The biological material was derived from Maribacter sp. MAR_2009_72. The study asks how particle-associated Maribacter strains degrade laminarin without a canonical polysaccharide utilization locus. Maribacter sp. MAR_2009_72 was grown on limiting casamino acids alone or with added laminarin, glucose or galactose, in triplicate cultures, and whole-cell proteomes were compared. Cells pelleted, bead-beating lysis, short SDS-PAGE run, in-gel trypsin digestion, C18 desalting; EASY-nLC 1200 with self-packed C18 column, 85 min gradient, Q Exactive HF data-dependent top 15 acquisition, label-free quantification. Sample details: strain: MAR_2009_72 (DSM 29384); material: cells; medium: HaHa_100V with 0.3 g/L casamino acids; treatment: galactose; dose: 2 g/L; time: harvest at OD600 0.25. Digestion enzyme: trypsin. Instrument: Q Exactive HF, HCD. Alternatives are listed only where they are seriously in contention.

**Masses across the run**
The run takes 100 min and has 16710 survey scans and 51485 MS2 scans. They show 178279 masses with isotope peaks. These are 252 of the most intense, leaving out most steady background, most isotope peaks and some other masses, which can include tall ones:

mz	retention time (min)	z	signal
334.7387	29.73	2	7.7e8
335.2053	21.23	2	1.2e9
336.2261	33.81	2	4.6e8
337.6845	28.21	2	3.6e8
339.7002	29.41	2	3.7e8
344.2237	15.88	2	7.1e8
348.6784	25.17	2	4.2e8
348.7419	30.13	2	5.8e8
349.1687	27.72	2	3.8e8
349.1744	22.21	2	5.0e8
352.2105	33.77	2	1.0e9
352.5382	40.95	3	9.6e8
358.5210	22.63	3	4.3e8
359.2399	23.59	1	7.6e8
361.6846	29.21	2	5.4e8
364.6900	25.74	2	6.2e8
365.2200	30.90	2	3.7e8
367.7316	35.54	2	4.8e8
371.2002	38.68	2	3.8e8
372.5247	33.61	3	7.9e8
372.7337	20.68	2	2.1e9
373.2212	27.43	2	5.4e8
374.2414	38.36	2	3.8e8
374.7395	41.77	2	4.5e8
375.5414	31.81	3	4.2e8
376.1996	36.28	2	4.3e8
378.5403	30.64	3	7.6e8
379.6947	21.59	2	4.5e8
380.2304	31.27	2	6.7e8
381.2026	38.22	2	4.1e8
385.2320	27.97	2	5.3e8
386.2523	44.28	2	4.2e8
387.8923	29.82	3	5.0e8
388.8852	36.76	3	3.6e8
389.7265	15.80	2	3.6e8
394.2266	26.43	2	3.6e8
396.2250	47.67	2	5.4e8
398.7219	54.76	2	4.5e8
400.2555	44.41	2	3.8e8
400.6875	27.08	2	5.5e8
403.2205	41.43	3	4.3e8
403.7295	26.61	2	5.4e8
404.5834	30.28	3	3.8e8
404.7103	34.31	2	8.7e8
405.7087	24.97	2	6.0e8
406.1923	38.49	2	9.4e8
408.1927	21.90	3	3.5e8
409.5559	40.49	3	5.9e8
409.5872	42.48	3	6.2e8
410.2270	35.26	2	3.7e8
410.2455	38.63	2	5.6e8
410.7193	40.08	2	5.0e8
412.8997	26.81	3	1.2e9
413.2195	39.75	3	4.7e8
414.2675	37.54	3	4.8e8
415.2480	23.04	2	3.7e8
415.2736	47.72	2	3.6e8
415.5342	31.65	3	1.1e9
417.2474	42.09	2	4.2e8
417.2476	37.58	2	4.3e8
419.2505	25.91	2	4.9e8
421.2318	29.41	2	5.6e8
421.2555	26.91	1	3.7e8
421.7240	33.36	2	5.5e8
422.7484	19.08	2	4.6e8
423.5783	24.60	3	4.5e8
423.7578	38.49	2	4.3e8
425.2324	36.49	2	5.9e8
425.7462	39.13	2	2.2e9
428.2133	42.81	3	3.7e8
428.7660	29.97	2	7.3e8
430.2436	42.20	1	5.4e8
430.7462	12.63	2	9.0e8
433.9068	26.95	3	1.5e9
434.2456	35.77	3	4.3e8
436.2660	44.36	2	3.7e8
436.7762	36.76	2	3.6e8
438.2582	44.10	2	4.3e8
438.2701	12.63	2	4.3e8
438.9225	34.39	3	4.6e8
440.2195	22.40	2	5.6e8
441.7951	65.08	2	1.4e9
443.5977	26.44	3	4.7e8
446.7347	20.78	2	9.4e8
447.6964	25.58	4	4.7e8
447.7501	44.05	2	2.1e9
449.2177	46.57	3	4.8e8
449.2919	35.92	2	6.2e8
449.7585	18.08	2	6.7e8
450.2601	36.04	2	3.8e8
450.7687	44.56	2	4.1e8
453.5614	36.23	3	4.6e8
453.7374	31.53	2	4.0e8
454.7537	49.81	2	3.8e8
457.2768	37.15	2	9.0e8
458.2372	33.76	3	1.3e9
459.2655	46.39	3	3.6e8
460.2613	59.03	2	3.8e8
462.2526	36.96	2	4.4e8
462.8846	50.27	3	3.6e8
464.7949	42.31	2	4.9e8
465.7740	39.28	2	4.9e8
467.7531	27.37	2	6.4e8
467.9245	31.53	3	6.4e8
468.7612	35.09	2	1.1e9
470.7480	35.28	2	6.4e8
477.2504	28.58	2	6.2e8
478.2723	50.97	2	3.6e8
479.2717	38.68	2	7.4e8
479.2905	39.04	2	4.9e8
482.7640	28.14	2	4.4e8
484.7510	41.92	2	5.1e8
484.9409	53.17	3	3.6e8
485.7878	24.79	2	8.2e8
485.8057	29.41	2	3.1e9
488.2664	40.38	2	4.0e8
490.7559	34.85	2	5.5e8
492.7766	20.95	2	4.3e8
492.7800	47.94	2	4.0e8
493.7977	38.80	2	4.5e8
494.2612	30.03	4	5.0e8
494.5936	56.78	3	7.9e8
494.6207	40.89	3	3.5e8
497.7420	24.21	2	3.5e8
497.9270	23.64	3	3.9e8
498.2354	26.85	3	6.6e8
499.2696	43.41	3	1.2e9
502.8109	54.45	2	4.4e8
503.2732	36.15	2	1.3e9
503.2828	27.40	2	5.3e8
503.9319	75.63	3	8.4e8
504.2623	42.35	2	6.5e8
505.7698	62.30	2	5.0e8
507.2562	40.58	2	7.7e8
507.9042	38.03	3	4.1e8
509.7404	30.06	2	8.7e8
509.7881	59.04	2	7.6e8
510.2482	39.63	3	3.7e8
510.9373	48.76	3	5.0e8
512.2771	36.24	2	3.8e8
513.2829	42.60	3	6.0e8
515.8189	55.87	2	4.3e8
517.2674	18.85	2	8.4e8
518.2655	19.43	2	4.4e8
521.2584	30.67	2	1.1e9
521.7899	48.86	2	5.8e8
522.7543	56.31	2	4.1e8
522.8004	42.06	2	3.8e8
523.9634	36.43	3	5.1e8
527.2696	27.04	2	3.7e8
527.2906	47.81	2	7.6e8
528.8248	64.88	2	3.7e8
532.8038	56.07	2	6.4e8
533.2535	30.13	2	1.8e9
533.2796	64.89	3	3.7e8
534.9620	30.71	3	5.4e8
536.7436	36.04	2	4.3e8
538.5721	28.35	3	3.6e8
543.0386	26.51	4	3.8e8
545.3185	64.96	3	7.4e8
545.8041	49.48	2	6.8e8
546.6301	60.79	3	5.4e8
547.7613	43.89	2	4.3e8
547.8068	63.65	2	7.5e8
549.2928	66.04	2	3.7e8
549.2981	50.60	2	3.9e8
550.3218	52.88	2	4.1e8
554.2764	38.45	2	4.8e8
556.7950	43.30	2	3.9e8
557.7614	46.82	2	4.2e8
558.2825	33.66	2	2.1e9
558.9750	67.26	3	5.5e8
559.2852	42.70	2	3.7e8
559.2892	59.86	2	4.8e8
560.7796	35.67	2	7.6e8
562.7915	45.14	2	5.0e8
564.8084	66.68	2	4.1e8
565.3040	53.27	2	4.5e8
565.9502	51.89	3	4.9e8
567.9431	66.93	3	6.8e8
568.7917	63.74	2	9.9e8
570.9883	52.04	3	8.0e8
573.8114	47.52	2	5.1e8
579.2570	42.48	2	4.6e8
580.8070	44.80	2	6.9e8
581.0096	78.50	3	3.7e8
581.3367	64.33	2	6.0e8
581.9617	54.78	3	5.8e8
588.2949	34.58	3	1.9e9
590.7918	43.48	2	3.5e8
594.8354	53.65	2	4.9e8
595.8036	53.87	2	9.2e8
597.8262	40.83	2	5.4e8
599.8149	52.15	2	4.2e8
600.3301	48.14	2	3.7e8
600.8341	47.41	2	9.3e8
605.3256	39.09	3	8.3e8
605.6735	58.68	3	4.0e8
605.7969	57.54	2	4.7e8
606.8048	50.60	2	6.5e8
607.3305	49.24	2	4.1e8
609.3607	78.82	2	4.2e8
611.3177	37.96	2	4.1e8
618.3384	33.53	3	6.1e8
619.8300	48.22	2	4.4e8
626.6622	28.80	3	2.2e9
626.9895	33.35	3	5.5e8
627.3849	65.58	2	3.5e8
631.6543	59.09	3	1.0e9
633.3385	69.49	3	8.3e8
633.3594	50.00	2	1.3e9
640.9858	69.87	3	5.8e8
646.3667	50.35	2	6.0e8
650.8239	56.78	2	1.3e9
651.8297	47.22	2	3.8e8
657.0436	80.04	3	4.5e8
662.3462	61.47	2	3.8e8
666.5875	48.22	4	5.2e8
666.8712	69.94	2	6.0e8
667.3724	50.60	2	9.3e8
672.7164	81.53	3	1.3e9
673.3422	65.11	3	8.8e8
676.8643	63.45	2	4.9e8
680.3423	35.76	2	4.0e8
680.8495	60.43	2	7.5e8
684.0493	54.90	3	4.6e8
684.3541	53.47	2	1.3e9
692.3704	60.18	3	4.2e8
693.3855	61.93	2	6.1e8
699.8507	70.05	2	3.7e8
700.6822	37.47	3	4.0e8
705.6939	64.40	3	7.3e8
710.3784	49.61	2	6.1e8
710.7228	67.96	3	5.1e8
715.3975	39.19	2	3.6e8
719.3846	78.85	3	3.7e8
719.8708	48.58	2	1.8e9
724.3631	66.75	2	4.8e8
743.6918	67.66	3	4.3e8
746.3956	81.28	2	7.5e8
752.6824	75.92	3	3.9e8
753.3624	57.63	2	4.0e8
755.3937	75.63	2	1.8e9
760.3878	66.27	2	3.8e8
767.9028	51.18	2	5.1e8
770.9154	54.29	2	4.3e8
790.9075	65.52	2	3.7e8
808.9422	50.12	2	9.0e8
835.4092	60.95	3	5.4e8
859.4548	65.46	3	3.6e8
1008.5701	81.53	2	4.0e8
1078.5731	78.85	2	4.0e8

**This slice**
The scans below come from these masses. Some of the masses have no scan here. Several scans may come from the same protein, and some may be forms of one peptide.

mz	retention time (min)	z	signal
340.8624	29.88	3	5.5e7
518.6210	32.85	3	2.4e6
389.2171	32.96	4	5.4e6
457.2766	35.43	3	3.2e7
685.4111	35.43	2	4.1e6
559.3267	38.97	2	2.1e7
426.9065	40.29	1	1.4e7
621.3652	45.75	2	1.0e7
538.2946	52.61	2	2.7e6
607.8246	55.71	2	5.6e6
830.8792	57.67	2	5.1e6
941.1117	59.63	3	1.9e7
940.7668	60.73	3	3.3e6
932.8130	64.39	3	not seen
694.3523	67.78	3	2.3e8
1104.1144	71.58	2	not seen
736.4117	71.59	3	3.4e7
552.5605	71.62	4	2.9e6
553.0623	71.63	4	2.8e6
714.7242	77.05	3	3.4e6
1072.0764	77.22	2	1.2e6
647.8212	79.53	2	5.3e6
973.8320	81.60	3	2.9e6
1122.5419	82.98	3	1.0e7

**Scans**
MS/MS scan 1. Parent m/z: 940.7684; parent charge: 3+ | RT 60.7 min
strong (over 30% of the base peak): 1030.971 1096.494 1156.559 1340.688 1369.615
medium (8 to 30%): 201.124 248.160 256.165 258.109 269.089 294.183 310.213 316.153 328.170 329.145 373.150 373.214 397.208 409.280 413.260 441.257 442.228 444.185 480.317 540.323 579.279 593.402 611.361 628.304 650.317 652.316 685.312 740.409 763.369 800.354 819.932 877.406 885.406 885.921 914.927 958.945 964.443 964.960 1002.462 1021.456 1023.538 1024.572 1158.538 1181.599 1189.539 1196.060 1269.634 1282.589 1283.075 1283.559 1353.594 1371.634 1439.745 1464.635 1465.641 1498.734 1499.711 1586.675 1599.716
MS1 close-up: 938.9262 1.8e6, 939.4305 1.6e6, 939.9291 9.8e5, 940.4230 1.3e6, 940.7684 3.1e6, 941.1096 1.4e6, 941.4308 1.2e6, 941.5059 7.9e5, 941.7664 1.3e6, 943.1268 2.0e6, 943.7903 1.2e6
Fragment ions: 914.927: y16(2+), 1196.060: y21(2+), 1340.688: y11-18
Suggested sequence: SAVTASDNFVSDNPGSVYREDAMFIK (0.60) or GYGEDLWGLTSSYSM(+15.99)KGYAGHRPDR selected as M+1 (0.05)
Likely interfering peptide: MPVLVALPDGNNDVAVQK [z=2] - 328.170: b3, 540.323: b5, 611.361: b6, 1156.559: y11, 1439.745: y14

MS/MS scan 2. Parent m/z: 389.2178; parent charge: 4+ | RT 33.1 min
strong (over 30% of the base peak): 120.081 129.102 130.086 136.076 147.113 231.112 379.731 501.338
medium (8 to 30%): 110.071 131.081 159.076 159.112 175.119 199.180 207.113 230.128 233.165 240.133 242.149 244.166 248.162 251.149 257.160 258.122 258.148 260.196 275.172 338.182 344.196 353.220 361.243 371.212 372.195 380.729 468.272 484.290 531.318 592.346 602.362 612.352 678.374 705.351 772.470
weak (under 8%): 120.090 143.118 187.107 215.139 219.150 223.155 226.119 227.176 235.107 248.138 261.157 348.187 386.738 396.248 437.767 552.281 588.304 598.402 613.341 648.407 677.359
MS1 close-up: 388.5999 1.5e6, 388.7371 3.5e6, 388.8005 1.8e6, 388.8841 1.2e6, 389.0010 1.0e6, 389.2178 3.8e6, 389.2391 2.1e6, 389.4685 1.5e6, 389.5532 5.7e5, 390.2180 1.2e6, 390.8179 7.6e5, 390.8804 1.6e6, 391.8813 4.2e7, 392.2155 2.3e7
Fragment ions: 147.113: y1 +K, 248.162: y2 +T, 361.243: y3 +L, 251.149: b2 +LH, 592.346: b5 +NKV, 129.102: y1-18, 130.086: y1-17, 588.304: b10-18(2+), 223.155: a2, 110.071: H immonium
Suggested sequence: LHNKVNLMNELTK (0.90)
Protein: Signal recognition particle receptor FtsY (ftsY, A0A1H4J798, Maribacter dokdonensis)

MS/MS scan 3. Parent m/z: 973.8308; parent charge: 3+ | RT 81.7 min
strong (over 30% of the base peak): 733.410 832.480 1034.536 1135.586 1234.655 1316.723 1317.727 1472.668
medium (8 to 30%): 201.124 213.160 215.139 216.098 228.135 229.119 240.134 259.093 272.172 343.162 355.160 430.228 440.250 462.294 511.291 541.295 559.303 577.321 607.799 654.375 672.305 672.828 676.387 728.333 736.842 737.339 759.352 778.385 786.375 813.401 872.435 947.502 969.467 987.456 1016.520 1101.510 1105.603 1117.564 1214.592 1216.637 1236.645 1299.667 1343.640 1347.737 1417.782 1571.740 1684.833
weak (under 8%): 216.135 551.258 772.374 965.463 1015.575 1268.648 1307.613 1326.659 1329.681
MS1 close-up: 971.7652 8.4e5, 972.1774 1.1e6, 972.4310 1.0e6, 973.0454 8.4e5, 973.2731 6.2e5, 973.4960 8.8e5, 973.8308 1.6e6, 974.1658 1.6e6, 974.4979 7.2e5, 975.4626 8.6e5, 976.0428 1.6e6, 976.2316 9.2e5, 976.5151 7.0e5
Fragment ions: 462.294: y4, 577.321: y5 +D, 676.387: y6 +V, 733.410: y7 +G, 832.480: y8 +V, 947.502: y9 +D, 1034.536: y10 +S, 1135.586: y11 +T, 1234.655: y12 +V, 1347.737: y13 +L, 216.135: b2 +SK, 430.228: b4 +VD, 759.352: b7 +DDV, 872.435: b8 +L, 987.456: b9 +D, 1101.510: b10 +N, 551.258: b10(2+), 1214.592: b11 +L, 607.799: b11(2+), 1343.640: b12 +E, 1472.668: b13 +E, 736.842: b13(2+), 1571.740: b14 +V, 786.375: b14(2+), 1684.833: b15 +L, 559.303: y5-18, 1016.520: y10-18, 1117.564: y11-18, 1216.637: y12-18, 728.333: b13-17(2+), 201.124: VT internal, 213.160: VL internal, 215.139: TL internal, 228.135: NL internal, 229.119: LD internal, 259.093: EE internal, 343.162: LDN internal, 737.339: b13(2+) iso1
Suggested sequence: SKVDDDVLDNLEEVLVTSDVGVDTTLK selected as M+1 (0.99)
Protein: a variant or close relative of Signal recognition particle receptor FtsY (ftsY, A0A1H4J798, Maribacter dokdonensis)

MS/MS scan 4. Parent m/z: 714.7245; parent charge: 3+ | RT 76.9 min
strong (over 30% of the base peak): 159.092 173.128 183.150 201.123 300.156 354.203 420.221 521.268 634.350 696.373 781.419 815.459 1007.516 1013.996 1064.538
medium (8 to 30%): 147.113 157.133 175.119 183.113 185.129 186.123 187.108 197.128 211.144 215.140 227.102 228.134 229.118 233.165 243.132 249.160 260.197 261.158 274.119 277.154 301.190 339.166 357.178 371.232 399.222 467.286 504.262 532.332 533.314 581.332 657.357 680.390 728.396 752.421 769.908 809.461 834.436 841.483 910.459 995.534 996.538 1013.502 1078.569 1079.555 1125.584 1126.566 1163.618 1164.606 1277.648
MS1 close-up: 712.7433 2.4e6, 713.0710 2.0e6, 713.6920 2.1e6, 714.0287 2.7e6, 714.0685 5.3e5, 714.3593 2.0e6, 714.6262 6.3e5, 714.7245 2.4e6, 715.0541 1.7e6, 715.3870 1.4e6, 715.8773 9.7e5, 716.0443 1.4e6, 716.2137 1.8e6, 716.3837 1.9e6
Fragment ions: 175.119: y1 +R, 420.221: y4 +GST, 521.268: y5 +T, 634.350: y6 +L, 781.419: y7 +F, 910.459: y8 +E, 1007.516: y9 +P, 504.262: y9(2+), 1064.538: y10 +G, 1277.648: y12 +NV, 185.129: b2 +IA, 300.156: b3 +D, 752.421: b7, 157.133: a2, 339.166: EIN-18 internal, 357.178: EIN internal
Suggested sequence: IADIPIEINVGPEFLTGSTR (0.90)
Protein: N-acetylmuramic acid 6-phosphate etherase (murQ, A0A1H4Q8E9, Maribacter dokdonensis)

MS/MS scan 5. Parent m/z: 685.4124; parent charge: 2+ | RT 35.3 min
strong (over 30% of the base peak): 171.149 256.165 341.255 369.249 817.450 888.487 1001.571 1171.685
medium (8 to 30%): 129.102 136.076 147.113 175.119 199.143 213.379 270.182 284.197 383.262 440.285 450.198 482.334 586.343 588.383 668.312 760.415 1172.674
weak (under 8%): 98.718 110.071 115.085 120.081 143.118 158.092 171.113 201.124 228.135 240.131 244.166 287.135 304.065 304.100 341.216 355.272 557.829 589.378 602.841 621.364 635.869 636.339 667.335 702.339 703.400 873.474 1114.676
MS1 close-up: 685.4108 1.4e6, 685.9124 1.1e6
Fragment ions: 147.113: y1 +K, 588.383: y5, 703.400: y6 +D, 817.450: y8 +GG, 888.487: y9 +A, 1001.571: y10 +I, 557.829: y11(2+) +L, 1171.685: y12 +G, 586.343: y12(2+), 635.869: y13(2+) +V, 199.143: b2 +VV, 256.165: b3 +G, 369.249: b4 +L, 482.334: b5 +I, 129.102: y1-18, 171.149: a2, 341.255: a4, 143.118: GL-28 internal, 171.113: GL internal, 270.182: VGL internal, 284.197: GLI internal, 383.262: VGLI internal
Suggested sequence: VVGLIAGGDTAIRK (0.99)
Protein: N-acetylmuramic acid 6-phosphate etherase (murQ, A0A1H4Q8E9, Maribacter dokdonensis)

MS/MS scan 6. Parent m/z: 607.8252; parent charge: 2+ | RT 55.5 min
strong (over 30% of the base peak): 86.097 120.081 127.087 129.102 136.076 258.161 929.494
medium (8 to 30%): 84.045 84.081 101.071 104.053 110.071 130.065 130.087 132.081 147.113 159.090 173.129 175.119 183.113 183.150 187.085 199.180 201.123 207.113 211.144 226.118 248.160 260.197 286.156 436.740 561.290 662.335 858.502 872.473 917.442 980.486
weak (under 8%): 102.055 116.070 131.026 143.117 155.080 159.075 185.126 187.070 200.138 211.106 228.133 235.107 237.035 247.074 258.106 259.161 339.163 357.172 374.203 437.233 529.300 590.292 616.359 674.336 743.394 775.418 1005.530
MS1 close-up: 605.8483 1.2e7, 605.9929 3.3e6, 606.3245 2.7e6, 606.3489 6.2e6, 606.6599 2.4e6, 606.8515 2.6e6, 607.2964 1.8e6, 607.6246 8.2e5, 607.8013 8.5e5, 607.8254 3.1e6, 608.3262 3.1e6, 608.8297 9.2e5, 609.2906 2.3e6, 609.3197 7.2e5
Fragment ions: 147.113: y1 +K, 260.197: y2 +L, 561.290: y5 +GDE, 662.335: y6 +T, 775.418: y7 +L, 872.473: y8 +P, 436.740: y8(2+), 929.494: y9 +G, 286.156: b2 +VW, 129.102: y1-18, 130.087: y1-17, 258.161: a2, 84.045: E-18 immonium, 84.081: K-17 immonium, 86.097: L/I immonium, 102.055: E immonium, 159.090: W immonium
Suggested sequence: VWGPLTGDELK (0.99)

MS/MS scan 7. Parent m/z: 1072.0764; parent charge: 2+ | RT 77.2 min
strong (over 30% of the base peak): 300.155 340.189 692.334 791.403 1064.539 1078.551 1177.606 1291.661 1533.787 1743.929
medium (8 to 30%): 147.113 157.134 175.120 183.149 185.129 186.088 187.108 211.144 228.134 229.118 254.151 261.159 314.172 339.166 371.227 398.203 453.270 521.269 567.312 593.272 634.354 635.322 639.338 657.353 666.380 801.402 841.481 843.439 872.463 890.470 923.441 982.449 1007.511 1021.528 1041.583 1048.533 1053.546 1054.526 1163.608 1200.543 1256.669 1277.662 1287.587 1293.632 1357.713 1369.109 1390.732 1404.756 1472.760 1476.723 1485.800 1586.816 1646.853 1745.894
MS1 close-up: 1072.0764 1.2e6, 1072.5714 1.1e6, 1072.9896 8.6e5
Fragment ions: 175.120: y1 +R, 521.269: y5, 634.354: y6 +L, 1007.511: y9 +PEF, 1064.539: y10 +G, 1163.608: y11 +V, 1277.662: y12 +N, 639.338: y12(2+), 1390.732: y13 +I, 185.129: b2 +IA, 300.155: b3 +D, 157.134: a2
Suggested sequence: IADIPIEINVGPEFLTGSTR selected as M+1 (0.99)
Protein: N-acetylmuramic acid 6-phosphate etherase (murQ, A0A1H4Q8E9, Maribacter dokdonensis)

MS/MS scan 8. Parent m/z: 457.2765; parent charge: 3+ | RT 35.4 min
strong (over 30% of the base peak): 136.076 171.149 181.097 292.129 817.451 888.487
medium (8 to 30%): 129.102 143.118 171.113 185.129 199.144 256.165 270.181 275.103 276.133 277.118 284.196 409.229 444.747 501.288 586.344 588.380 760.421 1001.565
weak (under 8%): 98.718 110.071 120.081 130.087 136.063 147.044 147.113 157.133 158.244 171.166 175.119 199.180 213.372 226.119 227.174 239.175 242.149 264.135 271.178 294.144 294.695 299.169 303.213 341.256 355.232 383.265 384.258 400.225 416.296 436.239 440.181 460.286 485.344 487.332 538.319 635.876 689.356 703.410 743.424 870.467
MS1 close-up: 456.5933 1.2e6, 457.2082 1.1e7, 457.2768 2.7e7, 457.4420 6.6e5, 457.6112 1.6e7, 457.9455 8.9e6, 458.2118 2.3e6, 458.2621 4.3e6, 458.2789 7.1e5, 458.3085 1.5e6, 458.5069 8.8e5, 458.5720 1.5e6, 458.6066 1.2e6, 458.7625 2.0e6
The same neutral mass as scan 5, in a different charge state and at about the same time. Recurring here: scan 5's y1, y5, y6, y8, y9, y10, y12(2+) and y13(2+).
Fragment ions: 147.113: y1 +K, 303.213: y2 +R, 416.296: y3 +I, 487.332: y4 +A, 588.380: y5 +T, 294.695: y5(2+), 703.410: y6 +D, 760.421: y7 +G, 817.451: y8 +G, 409.229: y8(2+), 888.487: y9 +A, 444.747: y9(2+), 1001.565: y10 +I, 501.288: y10(2+), 586.344: y12(2+) +GL, 635.876: y13(2+) +V, 199.144: b2 +VV, 256.165: b3 +G, 129.102: y1-18, 130.087: y1-17, 400.225: y8-18(2+), 870.467: y9-18, 436.239: y9-17(2+), 171.149: a2, 143.118: GL-28 internal, 157.133: IA-28 internal, 171.113: GL internal, 185.129: IA internal, 199.180: LI-28 internal, 227.174: LI internal, 242.149: IAG internal, 270.181: VGL internal, 284.196: GLI internal, 299.169: IAGG internal, 355.232: GLIA internal, 383.265: VGLI internal
Suggested sequence: VVGLIAGGDTAIRK (0.99)
Protein: N-acetylmuramic acid 6-phosphate etherase (murQ, A0A1H4Q8E9, Maribacter dokdonensis)

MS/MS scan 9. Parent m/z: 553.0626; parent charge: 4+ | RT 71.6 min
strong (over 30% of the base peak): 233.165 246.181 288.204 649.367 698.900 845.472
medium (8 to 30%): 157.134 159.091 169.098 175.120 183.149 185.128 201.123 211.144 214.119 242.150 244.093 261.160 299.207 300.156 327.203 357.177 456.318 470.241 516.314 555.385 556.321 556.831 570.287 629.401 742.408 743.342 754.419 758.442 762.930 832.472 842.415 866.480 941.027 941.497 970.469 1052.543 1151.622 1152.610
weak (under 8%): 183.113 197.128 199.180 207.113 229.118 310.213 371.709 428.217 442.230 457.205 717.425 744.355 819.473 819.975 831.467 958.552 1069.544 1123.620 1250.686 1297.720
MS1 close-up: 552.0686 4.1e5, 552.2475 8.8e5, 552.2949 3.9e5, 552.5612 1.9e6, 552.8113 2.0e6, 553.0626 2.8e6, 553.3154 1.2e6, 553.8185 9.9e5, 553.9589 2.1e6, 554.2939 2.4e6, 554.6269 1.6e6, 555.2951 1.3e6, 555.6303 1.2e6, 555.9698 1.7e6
Fragment ions: 246.181: y2 +VK, 456.318: y4 +PI, 555.385: y5 +V, 1297.720: y11, 649.367: y11(2+), 698.900: y12(2+) +V, 762.930: y13(2+) +Q, 819.473: y14(2+) +L, 214.119: b3 +AAA, 327.203: b4 +I, 442.230: b5 +D, 570.287: b6 +Q, 754.419: y13-17(2+), 299.207: a4, 300.156: AID internal, 310.213: VPI internal, 357.177: IDQ internal, 428.217: AIDQ internal, 159.091: W immonium, 819.975: y14(2+) iso1
Suggested sequence: AAAIDQLQVWADRVDVPIVK selected as M+2 (0.99)
Protein: Signal recognition particle receptor FtsY (ftsY, A0A1H4J798, Maribacter dokdonensis)

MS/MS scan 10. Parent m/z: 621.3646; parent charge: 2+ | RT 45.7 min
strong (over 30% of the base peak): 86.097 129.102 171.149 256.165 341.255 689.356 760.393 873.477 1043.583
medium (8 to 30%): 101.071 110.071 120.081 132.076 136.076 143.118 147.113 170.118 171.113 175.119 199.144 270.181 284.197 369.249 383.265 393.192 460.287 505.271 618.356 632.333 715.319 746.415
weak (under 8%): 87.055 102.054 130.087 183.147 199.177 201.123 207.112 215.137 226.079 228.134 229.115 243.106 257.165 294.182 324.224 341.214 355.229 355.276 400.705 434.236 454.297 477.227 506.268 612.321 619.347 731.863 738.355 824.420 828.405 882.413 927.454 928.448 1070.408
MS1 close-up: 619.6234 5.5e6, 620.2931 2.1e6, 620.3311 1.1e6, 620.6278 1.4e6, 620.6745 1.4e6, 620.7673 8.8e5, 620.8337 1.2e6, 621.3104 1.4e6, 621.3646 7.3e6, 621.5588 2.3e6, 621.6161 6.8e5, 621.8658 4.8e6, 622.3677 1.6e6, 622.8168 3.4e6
Compared with scan 8, this peptide measures about 128.09 Da lighter. Shared peaks include that scan's b2 and b3. Shifted by that mass: that scan's y2 to 175.119 (y1 here), y5 to 460.287 (y4 here), y7 to 632.333 (y6 here), y8 to 689.356 (y7 here), y9 to 760.393 (y8 here).
Fragment ions: 175.119: y1 +R, 460.287: y4 +TAI, 632.333: y6 +GD, 689.356: y7 +G, 760.393: y8 +A, 873.477: y9 +I, 1043.583: y11 +GL, 199.144: b2 +VV, 256.165: b3 +G, 369.249: b4 +L, 171.149: a2, 341.255: a4, 143.118: GL-28 internal, 171.113: GL internal, 270.181: VGL internal, 284.197: GLI internal, 383.265: VGLI internal, 86.097: L/I immonium
Suggested sequence: VVGLIAGGDTAIR (0.99)
Protein: N-acetylmuramic acid 6-phosphate etherase (murQ, A0A1H4Q8E9, Maribacter dokdonensis)

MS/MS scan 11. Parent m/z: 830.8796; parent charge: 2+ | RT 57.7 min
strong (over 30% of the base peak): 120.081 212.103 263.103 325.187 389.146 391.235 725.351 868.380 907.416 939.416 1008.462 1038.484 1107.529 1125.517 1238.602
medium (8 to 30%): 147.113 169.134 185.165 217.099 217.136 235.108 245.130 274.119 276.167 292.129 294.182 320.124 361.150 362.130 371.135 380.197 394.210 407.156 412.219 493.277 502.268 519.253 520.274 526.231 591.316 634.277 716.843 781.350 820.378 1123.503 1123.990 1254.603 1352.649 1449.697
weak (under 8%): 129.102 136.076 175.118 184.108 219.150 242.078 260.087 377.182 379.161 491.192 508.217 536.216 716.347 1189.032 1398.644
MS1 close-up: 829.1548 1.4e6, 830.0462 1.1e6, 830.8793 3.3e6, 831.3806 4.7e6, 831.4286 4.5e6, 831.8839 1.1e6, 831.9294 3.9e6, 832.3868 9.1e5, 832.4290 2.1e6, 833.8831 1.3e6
Fragment ions: 147.113: y1 +K, 294.182: y2 +F, 391.235: y3 +P, 520.274: y4 +E, 591.316: y5 +A, 820.378: y7 +ND, 907.416: y8 +S, 1008.462: y9 +T, 1107.529: y10 +V, 1254.603: y11 +F, 1398.644: y13 +GS, 263.103: b2 +FD, 320.124: b3 +G, 407.156: b4 +S, 129.102: y1-18, 502.268: y4-18, 389.146: b4-18, 536.216: b5-18, 235.108: a2, 292.129: a3, 379.161: a4, 242.078: DGS-18 internal, 260.087: DGS internal, 120.081: F immonium
Suggested sequence: FDGSFVTSNDAEPFK (0.99)
Likely interfering peptide: VIPNLSVASFDNETR [z=2] - 175.118: y1, 276.167: y2, 519.253: y4, 634.277: y5, 781.350: y6, 868.380: y7, 939.416: y8, 1038.484: y9, 1125.517: y10, 1238.602: y11, 1352.649: y12, 1449.697: y13

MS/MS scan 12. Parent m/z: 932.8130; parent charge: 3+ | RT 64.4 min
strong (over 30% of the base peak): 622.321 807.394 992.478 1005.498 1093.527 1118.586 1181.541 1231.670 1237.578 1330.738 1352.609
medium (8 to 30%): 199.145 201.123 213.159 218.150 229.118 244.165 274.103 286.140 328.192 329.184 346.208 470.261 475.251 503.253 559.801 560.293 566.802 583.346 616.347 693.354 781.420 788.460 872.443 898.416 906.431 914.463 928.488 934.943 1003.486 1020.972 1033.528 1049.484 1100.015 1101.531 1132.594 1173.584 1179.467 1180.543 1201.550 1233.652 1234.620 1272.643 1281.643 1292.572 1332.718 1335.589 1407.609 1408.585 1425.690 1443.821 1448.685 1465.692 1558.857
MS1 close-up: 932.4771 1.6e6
Fragment ions: 218.150: y2 +AK, 346.208: y3 +Q, 475.251: y4 +E, 622.321: y5 +F, 693.354: y6 +A, 807.394: y7 +N, 992.478: y9 +GQ, 1093.527: y10 +T, 1237.578: y12 +GS, 1352.609: y13 +D, 1465.692: y14 +L, 1234.620: y23(2+), 199.145: b2 +VV, 328.192: b3 +E, 906.431: b8, 1005.498: b9 +V, 503.253: b9(2+), 1118.586: b10 +L, 559.801: b10(2+), 1231.670: b11 +L, 1330.738: b12 +V, 1443.821: b13 +L, 1558.857: b14 +D, 201.123: y2-17, 329.184: y3-17, 1335.589: y13-17, 213.159: VL internal, 229.118: VE internal, 286.140: LDG internal
Suggested sequence: VVENTPHEVLLVLDGSTGQNAFEQAK selected as M+1 (0.90)

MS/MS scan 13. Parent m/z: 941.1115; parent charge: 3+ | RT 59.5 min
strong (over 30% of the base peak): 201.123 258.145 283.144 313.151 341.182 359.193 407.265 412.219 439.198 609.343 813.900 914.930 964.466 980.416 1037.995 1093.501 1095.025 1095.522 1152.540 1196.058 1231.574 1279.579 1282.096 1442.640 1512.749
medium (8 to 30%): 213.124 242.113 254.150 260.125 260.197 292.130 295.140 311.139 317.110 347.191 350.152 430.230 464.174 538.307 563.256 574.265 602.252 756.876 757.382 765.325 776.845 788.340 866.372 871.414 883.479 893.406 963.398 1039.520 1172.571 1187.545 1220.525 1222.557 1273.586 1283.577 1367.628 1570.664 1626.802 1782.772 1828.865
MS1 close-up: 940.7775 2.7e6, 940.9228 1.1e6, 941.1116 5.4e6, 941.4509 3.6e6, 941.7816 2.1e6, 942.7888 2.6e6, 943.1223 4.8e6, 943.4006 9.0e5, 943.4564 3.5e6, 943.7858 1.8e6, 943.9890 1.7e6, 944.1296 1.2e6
Fragment ions: 260.197: y2 +IK, 407.265: y3 +F, 538.307: y4 +M, 609.343: y5 +A, 1172.571: y9, 1512.749: y13, 756.876: y13(2+), 1626.802: y14 +N, 813.900: y14(2+), 871.414: y15(2+) +D, 1828.865: y16 +S, 914.930: y16(2+), 964.466: y17(2+) +V, 1037.995: y18(2+) +F, 1095.025: y19(2+) +N, 1152.540: y20(2+) +D, 1196.058: y21(2+) +S, 1231.574: y22(2+) +A, 1282.096: y23(2+) +T, 258.145: b3 +SAV, 359.193: b4 +T, 430.230: b5 +A, 893.406: b9, 1187.545: y21-17(2+), 1222.557: y22-18(2+), 1273.586: y23-17(2+), 341.182: b4-18, 412.219: b5-18, 201.123: VT internal, 242.113: PGS internal, 260.125: TAS internal, 317.110: SDN internal, 350.152: AMF internal, 757.382: y13(2+) iso1, 1095.522: y19(2+) iso1
Suggested sequence: SAVTASDNFVSDNPGSVYREDAMFIK selected as M+1 (0.99)

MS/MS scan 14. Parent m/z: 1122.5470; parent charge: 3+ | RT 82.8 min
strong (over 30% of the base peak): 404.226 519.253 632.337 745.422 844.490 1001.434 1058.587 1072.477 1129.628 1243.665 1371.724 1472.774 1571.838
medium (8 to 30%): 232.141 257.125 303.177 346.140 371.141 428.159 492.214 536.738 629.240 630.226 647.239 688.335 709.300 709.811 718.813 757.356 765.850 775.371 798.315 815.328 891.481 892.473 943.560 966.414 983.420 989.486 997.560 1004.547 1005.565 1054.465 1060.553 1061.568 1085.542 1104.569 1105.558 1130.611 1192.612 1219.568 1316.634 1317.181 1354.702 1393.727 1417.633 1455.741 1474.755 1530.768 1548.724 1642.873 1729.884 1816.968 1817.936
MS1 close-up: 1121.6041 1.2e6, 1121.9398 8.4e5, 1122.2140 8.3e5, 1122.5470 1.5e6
Fragment ions: 232.141: y2 +GR, 303.177: y3 +A, 404.226: y4 +T, 519.253: y5 +D, 632.337: y6 +I, 745.422: y7 +I, 844.490: y8 +V, 943.560: y9 +V, 1058.587: y10 +D, 1129.628: y11 +A, 1243.665: y12 +N, 1371.724: y13 +Q, 1472.774: y14 +T, 1571.838: y15 +V, 1642.873: y16 +A, 257.125: b2 +QQ, 647.239: b6, 815.328: b8 +PA, 1001.434: b10 +SV, 1072.477: b11 +A, 1354.702: y13-17, 1455.741: y14-17, 371.141: b3-17, 428.159: b4-17, 629.240: b6-18, 630.226: b6-17, 798.315: b8-17, 983.420: b10-18, 1054.465: b11-18
Suggested sequence: QQMGSDPASVAFDTLSSAVTQNADVVIIDTAGR selected as M+1 (0.90)

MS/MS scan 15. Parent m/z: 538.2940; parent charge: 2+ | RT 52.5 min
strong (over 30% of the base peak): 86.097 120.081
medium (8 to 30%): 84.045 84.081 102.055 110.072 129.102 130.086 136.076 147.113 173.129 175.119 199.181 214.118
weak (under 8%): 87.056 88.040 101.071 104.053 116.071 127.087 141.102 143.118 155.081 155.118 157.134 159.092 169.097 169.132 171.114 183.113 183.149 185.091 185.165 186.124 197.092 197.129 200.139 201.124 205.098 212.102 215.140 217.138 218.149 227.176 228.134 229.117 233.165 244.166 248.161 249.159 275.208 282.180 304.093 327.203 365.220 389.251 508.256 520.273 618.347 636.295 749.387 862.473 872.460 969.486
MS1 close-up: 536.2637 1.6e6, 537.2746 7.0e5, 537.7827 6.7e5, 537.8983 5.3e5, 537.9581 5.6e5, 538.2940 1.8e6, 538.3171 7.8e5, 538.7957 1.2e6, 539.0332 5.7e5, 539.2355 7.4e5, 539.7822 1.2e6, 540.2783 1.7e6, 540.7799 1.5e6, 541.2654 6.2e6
Fragment ions: 147.113: y1 +K, 248.161: y2 +T, 618.347: y5 +NE(+14.02)L, 749.387: y6 +M, 862.473: y7 +L, 214.118: b2 +VN, 327.203: b3 +L, 129.102: y1-18, 130.086: y1-17, 197.092: b2-17, 186.124: a2, 84.081: K-17 immonium, 86.097: L/I immonium, 87.056: N immonium, 104.053: M immonium
Suggested sequence: VNLMNE(+14.02)LTK (0.85)
Protein: Signal recognition particle receptor FtsY (ftsY, A0A1H4J798, Maribacter dokdonensis)

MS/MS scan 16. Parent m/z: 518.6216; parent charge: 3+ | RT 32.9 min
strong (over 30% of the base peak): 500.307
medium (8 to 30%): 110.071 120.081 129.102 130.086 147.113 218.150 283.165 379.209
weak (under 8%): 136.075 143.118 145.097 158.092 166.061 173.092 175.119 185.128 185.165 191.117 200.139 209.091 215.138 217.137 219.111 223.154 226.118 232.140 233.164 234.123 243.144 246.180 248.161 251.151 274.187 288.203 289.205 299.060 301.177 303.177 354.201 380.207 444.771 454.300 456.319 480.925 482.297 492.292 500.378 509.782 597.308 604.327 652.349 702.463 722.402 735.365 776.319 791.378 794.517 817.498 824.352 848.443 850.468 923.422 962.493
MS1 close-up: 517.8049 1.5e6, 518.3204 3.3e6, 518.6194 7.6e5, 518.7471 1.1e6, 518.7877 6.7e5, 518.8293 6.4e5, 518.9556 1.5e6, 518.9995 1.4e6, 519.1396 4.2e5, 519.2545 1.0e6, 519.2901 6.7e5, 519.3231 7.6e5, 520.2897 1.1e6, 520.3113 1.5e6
The same neutral mass as scan 2, at another charge and at about the same time. Recurring here: scan 2's b2, y1 and y2.
Fragment ions: 147.113: y1 +K, 248.161: y2 +T, 604.327: y5 +NEL, 735.365: y6 +M, 848.443: y7 +L, 962.493: y8 +N, 652.349: y11(2+) +NKV, 480.925: y12(3+) +H, 251.151: b2 +LH, 597.308: b10(2+), 129.102: y1-18, 130.086: y1-17, 223.154: a2, 110.071: H immonium
Suggested sequence: LHNKVNLMNELTK (0.99)
Protein: Signal recognition particle receptor FtsY (ftsY, A0A1H4J798, Maribacter dokdonensis)

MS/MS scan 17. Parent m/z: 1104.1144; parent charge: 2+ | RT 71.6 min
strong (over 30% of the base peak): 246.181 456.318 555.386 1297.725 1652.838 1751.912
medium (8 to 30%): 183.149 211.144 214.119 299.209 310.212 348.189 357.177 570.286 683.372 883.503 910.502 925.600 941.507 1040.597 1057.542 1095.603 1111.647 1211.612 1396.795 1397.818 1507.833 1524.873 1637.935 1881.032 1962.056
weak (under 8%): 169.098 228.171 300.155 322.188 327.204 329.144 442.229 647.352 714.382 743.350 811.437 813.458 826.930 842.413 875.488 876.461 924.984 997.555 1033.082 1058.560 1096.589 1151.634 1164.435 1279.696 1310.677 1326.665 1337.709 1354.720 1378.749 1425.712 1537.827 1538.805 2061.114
Fragment ions: 246.181: y2 +VK, 456.318: y4 +PI, 555.386: y5 +V, 1040.597: y9, 1111.647: y10 +A, 1297.725: y11 +W, 1396.795: y12 +V, 1524.873: y13 +Q, 1637.935: y14 +L, 883.503: y15(2+) +Q, 1881.032: y16 +D, 997.555: y17(2+) +I, 1033.082: y18(2+) +A, 214.119: b3 +AAA, 327.204: b4 +I, 442.229: b5 +D, 570.286: b6 +Q, 683.372: b7 +L, 811.437: b8 +Q, 910.502: b9 +V, 1096.589: b10 +W, 1537.827: b14, 1652.838: b15 +D, 826.930: b15(2+), 1751.912: b16 +V, 876.461: b16(2+), 924.984: b17(2+) +P, 1962.056: b18 +I, 2061.114: b19 +V, 228.171: y2-18, 1507.833: y13-17, 299.209: a4, 1095.603: precursor-17(2+), 183.149: PI-28 internal, 211.144: PI internal, 300.155: AID internal, 310.212: VPI internal, 357.177: IDQ internal
Suggested sequence: AAAIDQLQVWADRVDVPIVK (0.99)
Protein: Signal recognition particle receptor FtsY (ftsY, A0A1H4J798, Maribacter dokdonensis)

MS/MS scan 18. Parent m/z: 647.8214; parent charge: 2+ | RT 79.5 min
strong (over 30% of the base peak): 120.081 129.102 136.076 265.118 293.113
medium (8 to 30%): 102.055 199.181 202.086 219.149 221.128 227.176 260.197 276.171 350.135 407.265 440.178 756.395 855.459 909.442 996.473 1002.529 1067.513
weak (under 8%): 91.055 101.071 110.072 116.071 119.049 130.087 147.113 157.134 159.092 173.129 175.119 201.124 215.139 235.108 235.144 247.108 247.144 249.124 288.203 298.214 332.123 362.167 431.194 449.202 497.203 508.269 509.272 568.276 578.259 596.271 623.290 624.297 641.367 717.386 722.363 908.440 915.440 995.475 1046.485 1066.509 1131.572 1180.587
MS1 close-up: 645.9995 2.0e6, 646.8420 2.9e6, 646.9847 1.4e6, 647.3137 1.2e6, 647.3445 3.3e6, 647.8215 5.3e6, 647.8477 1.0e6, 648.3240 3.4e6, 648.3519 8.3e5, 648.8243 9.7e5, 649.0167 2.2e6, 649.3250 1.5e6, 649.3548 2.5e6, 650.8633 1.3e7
Fragment ions: 260.197: y2 +KI, 407.265: y3 +F, 641.367: y5 +SF, 756.395: y6 +D, 855.459: y7 +V, 1002.529: y8 +F, 1131.572: y9 +E, 293.113: b2 +YE, 440.178: b3 +F, 265.118: a2, 219.149: FV-28 internal, 235.108: SF internal, 247.144: FV internal, 276.171: FK internal, 332.123: DSF-18 internal, 350.135: DSF internal, 449.202: FVDS internal, 497.203: DSFF internal, 102.055: E immonium, 120.081: F immonium, 136.076: Y immonium
Suggested sequence: YEFVDSFFKI (0.50) or YEFVDSFFKL (0.50)
Protein: Signal recognition particle receptor FtsY (ftsY, A0A1H4J798, Maribacter dokdonensis)

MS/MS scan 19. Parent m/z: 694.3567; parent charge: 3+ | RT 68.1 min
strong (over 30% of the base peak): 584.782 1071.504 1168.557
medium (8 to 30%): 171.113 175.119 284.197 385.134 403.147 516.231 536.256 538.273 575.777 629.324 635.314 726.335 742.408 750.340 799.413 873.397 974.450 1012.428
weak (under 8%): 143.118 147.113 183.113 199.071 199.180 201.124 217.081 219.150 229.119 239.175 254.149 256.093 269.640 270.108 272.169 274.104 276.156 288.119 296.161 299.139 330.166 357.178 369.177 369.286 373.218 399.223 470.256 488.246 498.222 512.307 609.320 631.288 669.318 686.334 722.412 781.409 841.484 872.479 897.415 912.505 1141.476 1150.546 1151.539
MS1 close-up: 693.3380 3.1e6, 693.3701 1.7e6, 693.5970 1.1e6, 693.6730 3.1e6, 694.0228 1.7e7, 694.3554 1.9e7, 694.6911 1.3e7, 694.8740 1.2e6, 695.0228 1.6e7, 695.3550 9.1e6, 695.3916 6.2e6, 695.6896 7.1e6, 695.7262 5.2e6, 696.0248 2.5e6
Fragment ions: 175.119: y1 +R, 538.273: y4 +PHE, 269.640: y4(2+), 669.318: y5 +M, 726.335: y6 +G, 873.397: y7 +F, 974.450: y8 +T, 1071.504: y9 +P, 536.256: y9(2+), 1168.557: y10 +P, 584.782: y10(2+), 171.113: b2 +LG, 284.197: b3 +I, 512.307: b5 +LD, 799.413: b8 +ASE, 912.505: b9 +I, 1150.546: y10-18, 1151.539: y10-17, 575.777: y10-18(2+), 781.409: b8-18, 143.118: a2, 199.071: SE-18 internal, 201.124: LD-28 internal, 217.081: SE internal, 229.119: LD internal, 256.093: DAS-18 internal, 270.108: ASE-18 internal, 274.104: DAS internal, 288.119: ASE internal, 296.161: PPT internal, 330.166: SEI internal, 399.223: GILD internal, 403.147: DASE internal, 631.288: PPTFGM internal
Suggested sequence: LGILDASEIPPTFGMPHER selected as M+1 (0.99)
Protein: N-acetylmuramic acid 6-phosphate etherase (murQ, A0A1H4Q8E9, Maribacter dokdonensis)

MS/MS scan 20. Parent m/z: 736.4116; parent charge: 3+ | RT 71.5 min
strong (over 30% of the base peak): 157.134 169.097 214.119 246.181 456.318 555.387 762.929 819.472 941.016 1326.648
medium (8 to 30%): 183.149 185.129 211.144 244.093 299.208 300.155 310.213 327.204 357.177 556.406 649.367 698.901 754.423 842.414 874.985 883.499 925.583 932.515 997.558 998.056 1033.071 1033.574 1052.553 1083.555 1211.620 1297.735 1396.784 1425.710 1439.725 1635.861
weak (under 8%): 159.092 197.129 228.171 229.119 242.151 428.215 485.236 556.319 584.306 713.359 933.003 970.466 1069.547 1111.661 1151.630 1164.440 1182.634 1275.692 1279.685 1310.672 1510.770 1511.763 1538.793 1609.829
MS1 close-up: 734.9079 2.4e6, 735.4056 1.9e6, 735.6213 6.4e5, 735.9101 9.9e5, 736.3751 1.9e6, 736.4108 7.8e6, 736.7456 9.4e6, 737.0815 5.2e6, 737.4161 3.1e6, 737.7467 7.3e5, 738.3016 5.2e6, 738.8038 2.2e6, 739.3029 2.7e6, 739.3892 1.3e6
The same neutral mass as scan 17, at another charge and at about the same time. Recurring here: that scan's y2, y4, y5, y11, y12, y15(2+), y17(2+) and y18(2+).
Fragment ions: 246.181: y2 +VK, 456.318: y4 +PI, 555.387: y5 +V, 925.583: y8 +RVD, 1297.735: y11 +WAD, 649.367: y11(2+), 1396.784: y12 +V, 698.901: y12(2+), 762.929: y13(2+) +Q, 819.472: y14(2+) +L, 883.499: y15(2+) +Q, 941.016: y16(2+) +D, 997.558: y17(2+) +I, 1033.071: y18(2+) +A, 214.119: b3 +AAA, 327.204: b4 +I, 228.171: y2-18, 754.423: y13-17(2+), 874.985: y15-17(2+), 299.208: a4, 157.134: AI-28 internal, 183.149: PI-28 internal, 185.129: AI internal, 197.129: VP internal, 211.144: PI internal, 229.119: ID internal, 242.151: QL internal, 244.093: DQ internal, 300.155: AID internal, 310.213: VPI internal, 357.177: IDQ internal, 428.215: AIDQ internal, 485.236: DQLQ internal, 159.092: W immonium, 998.056: y17(2+) iso1, 1033.574: y18(2+) iso1
Suggested sequence: AAAIDQLQVWADRVDVPIVK (0.99)
Protein: Signal recognition particle receptor FtsY (ftsY, A0A1H4J798, Maribacter dokdonensis)

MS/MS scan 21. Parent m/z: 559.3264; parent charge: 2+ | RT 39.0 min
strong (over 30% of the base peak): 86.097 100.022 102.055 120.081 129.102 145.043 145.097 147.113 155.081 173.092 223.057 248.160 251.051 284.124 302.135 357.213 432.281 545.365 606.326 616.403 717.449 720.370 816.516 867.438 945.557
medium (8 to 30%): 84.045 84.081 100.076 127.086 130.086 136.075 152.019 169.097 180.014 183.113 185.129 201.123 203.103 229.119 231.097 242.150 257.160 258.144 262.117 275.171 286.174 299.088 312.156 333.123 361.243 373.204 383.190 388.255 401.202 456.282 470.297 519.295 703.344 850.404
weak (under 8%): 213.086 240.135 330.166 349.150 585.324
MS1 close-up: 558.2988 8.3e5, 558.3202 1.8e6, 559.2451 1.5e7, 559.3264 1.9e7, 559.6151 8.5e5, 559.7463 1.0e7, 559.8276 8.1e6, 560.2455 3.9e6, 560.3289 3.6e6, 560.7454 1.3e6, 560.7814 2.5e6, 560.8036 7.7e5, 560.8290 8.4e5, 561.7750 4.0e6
Fragment ions: 147.113: y1 +K, 248.160: y2 +T, 361.243: y3 +I, 432.281: y4 +A, 545.365: y5 +L, 616.403: y6 +A, 717.449: y7 +T, 816.516: y8 +V, 945.557: y9 +E, 173.092: b2 +AT, 302.135: b3 +E, 401.202: b4 +V, 129.102: y1-18, 130.086: y1-17, 155.081: b2-18, 284.124: b3-18, 383.190: b4-18, 145.097: a2, 183.113: VT-18 internal, 185.129: AL internal, 201.123: VT internal, 203.103: TE-28 internal, 213.086: TE-18 internal, 229.119: EV internal, 231.097: TE internal, 286.174: TAL internal, 312.156: TEV-18 internal, 330.166: TEV internal, 357.213: TALA internal, 84.045: E-18 immonium, 84.081: K-17 immonium, 86.097: L/I immonium, 102.055: E immonium
Suggested sequence: ATEVTALAITK (0.99)
Protein: Signal recognition particle receptor FtsY (ftsY, A0A1H4J798, Maribacter dokdonensis)

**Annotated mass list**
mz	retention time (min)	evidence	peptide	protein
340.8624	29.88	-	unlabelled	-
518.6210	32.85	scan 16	LHNKVNLMNELTK	ftsY
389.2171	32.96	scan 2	LHNKVNLMNELTK	ftsY
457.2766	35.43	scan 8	VVGLIAGGDTAIRK	murQ
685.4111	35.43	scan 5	VVGLIAGGDTAIRK	murQ
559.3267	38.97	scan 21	ATEVTALAITK	ftsY
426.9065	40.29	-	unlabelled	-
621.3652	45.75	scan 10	VVGLIAGGDTAIR	murQ
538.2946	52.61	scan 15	VNLMNE(+14.02)LTK	ftsY
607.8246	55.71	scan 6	VWGPLTGDELK	-
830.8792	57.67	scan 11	FDGSFVTSNDAEPFK	-
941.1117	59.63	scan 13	SAVTASDNFVSDNPGSVYREDAMFIK selected as M+1	-
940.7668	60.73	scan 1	SAVTASDNFVSDNPGSVYREDAMFIK (uncertain)	-
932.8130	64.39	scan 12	VVENTPHEVLLVLDGSTGQNAFEQAK selected as M+1	-
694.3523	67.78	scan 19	LGILDASEIPPTFGMPHER selected as M+1	murQ
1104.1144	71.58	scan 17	AAAIDQLQVWADRVDVPIVK	ftsY
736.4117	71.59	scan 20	AAAIDQLQVWADRVDVPIVK	ftsY
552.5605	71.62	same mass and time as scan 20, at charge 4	AAAIDQLQVWADRVDVPIVK	ftsY
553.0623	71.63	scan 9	AAAIDQLQVWADRVDVPIVK selected as M+2	ftsY
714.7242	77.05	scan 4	IADIPIEINVGPEFLTGSTR	murQ
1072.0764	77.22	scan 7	IADIPIEINVGPEFLTGSTR selected as M+1	murQ
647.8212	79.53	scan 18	YEFVDSFFKI (I or L uncertain)	ftsY
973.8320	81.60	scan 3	SKVDDDVLDNLEEVLVTSDVGVDTTLK selected as M+1	a variant or close relative of ftsY
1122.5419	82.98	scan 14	QQMGSDPASVAFDTLSSAVTQNADVVIIDTAGR selected as M+1	-

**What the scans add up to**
- Scans 2, 3, 9, 15, 16, 17, 18, 20 and 21: 6 peptides of Signal recognition particle receptor FtsY (ftsY, A0A1H4J798, Maribacter dokdonensis) or of its close relatives.
- Scans 4, 5, 7, 8, 10 and 19: 4 peptides of N-acetylmuramic acid 6-phosphate etherase (murQ, A0A1H4Q8E9, Maribacter dokdonensis). These scans cover residues 74-106 and 173-192 of its 270 residues.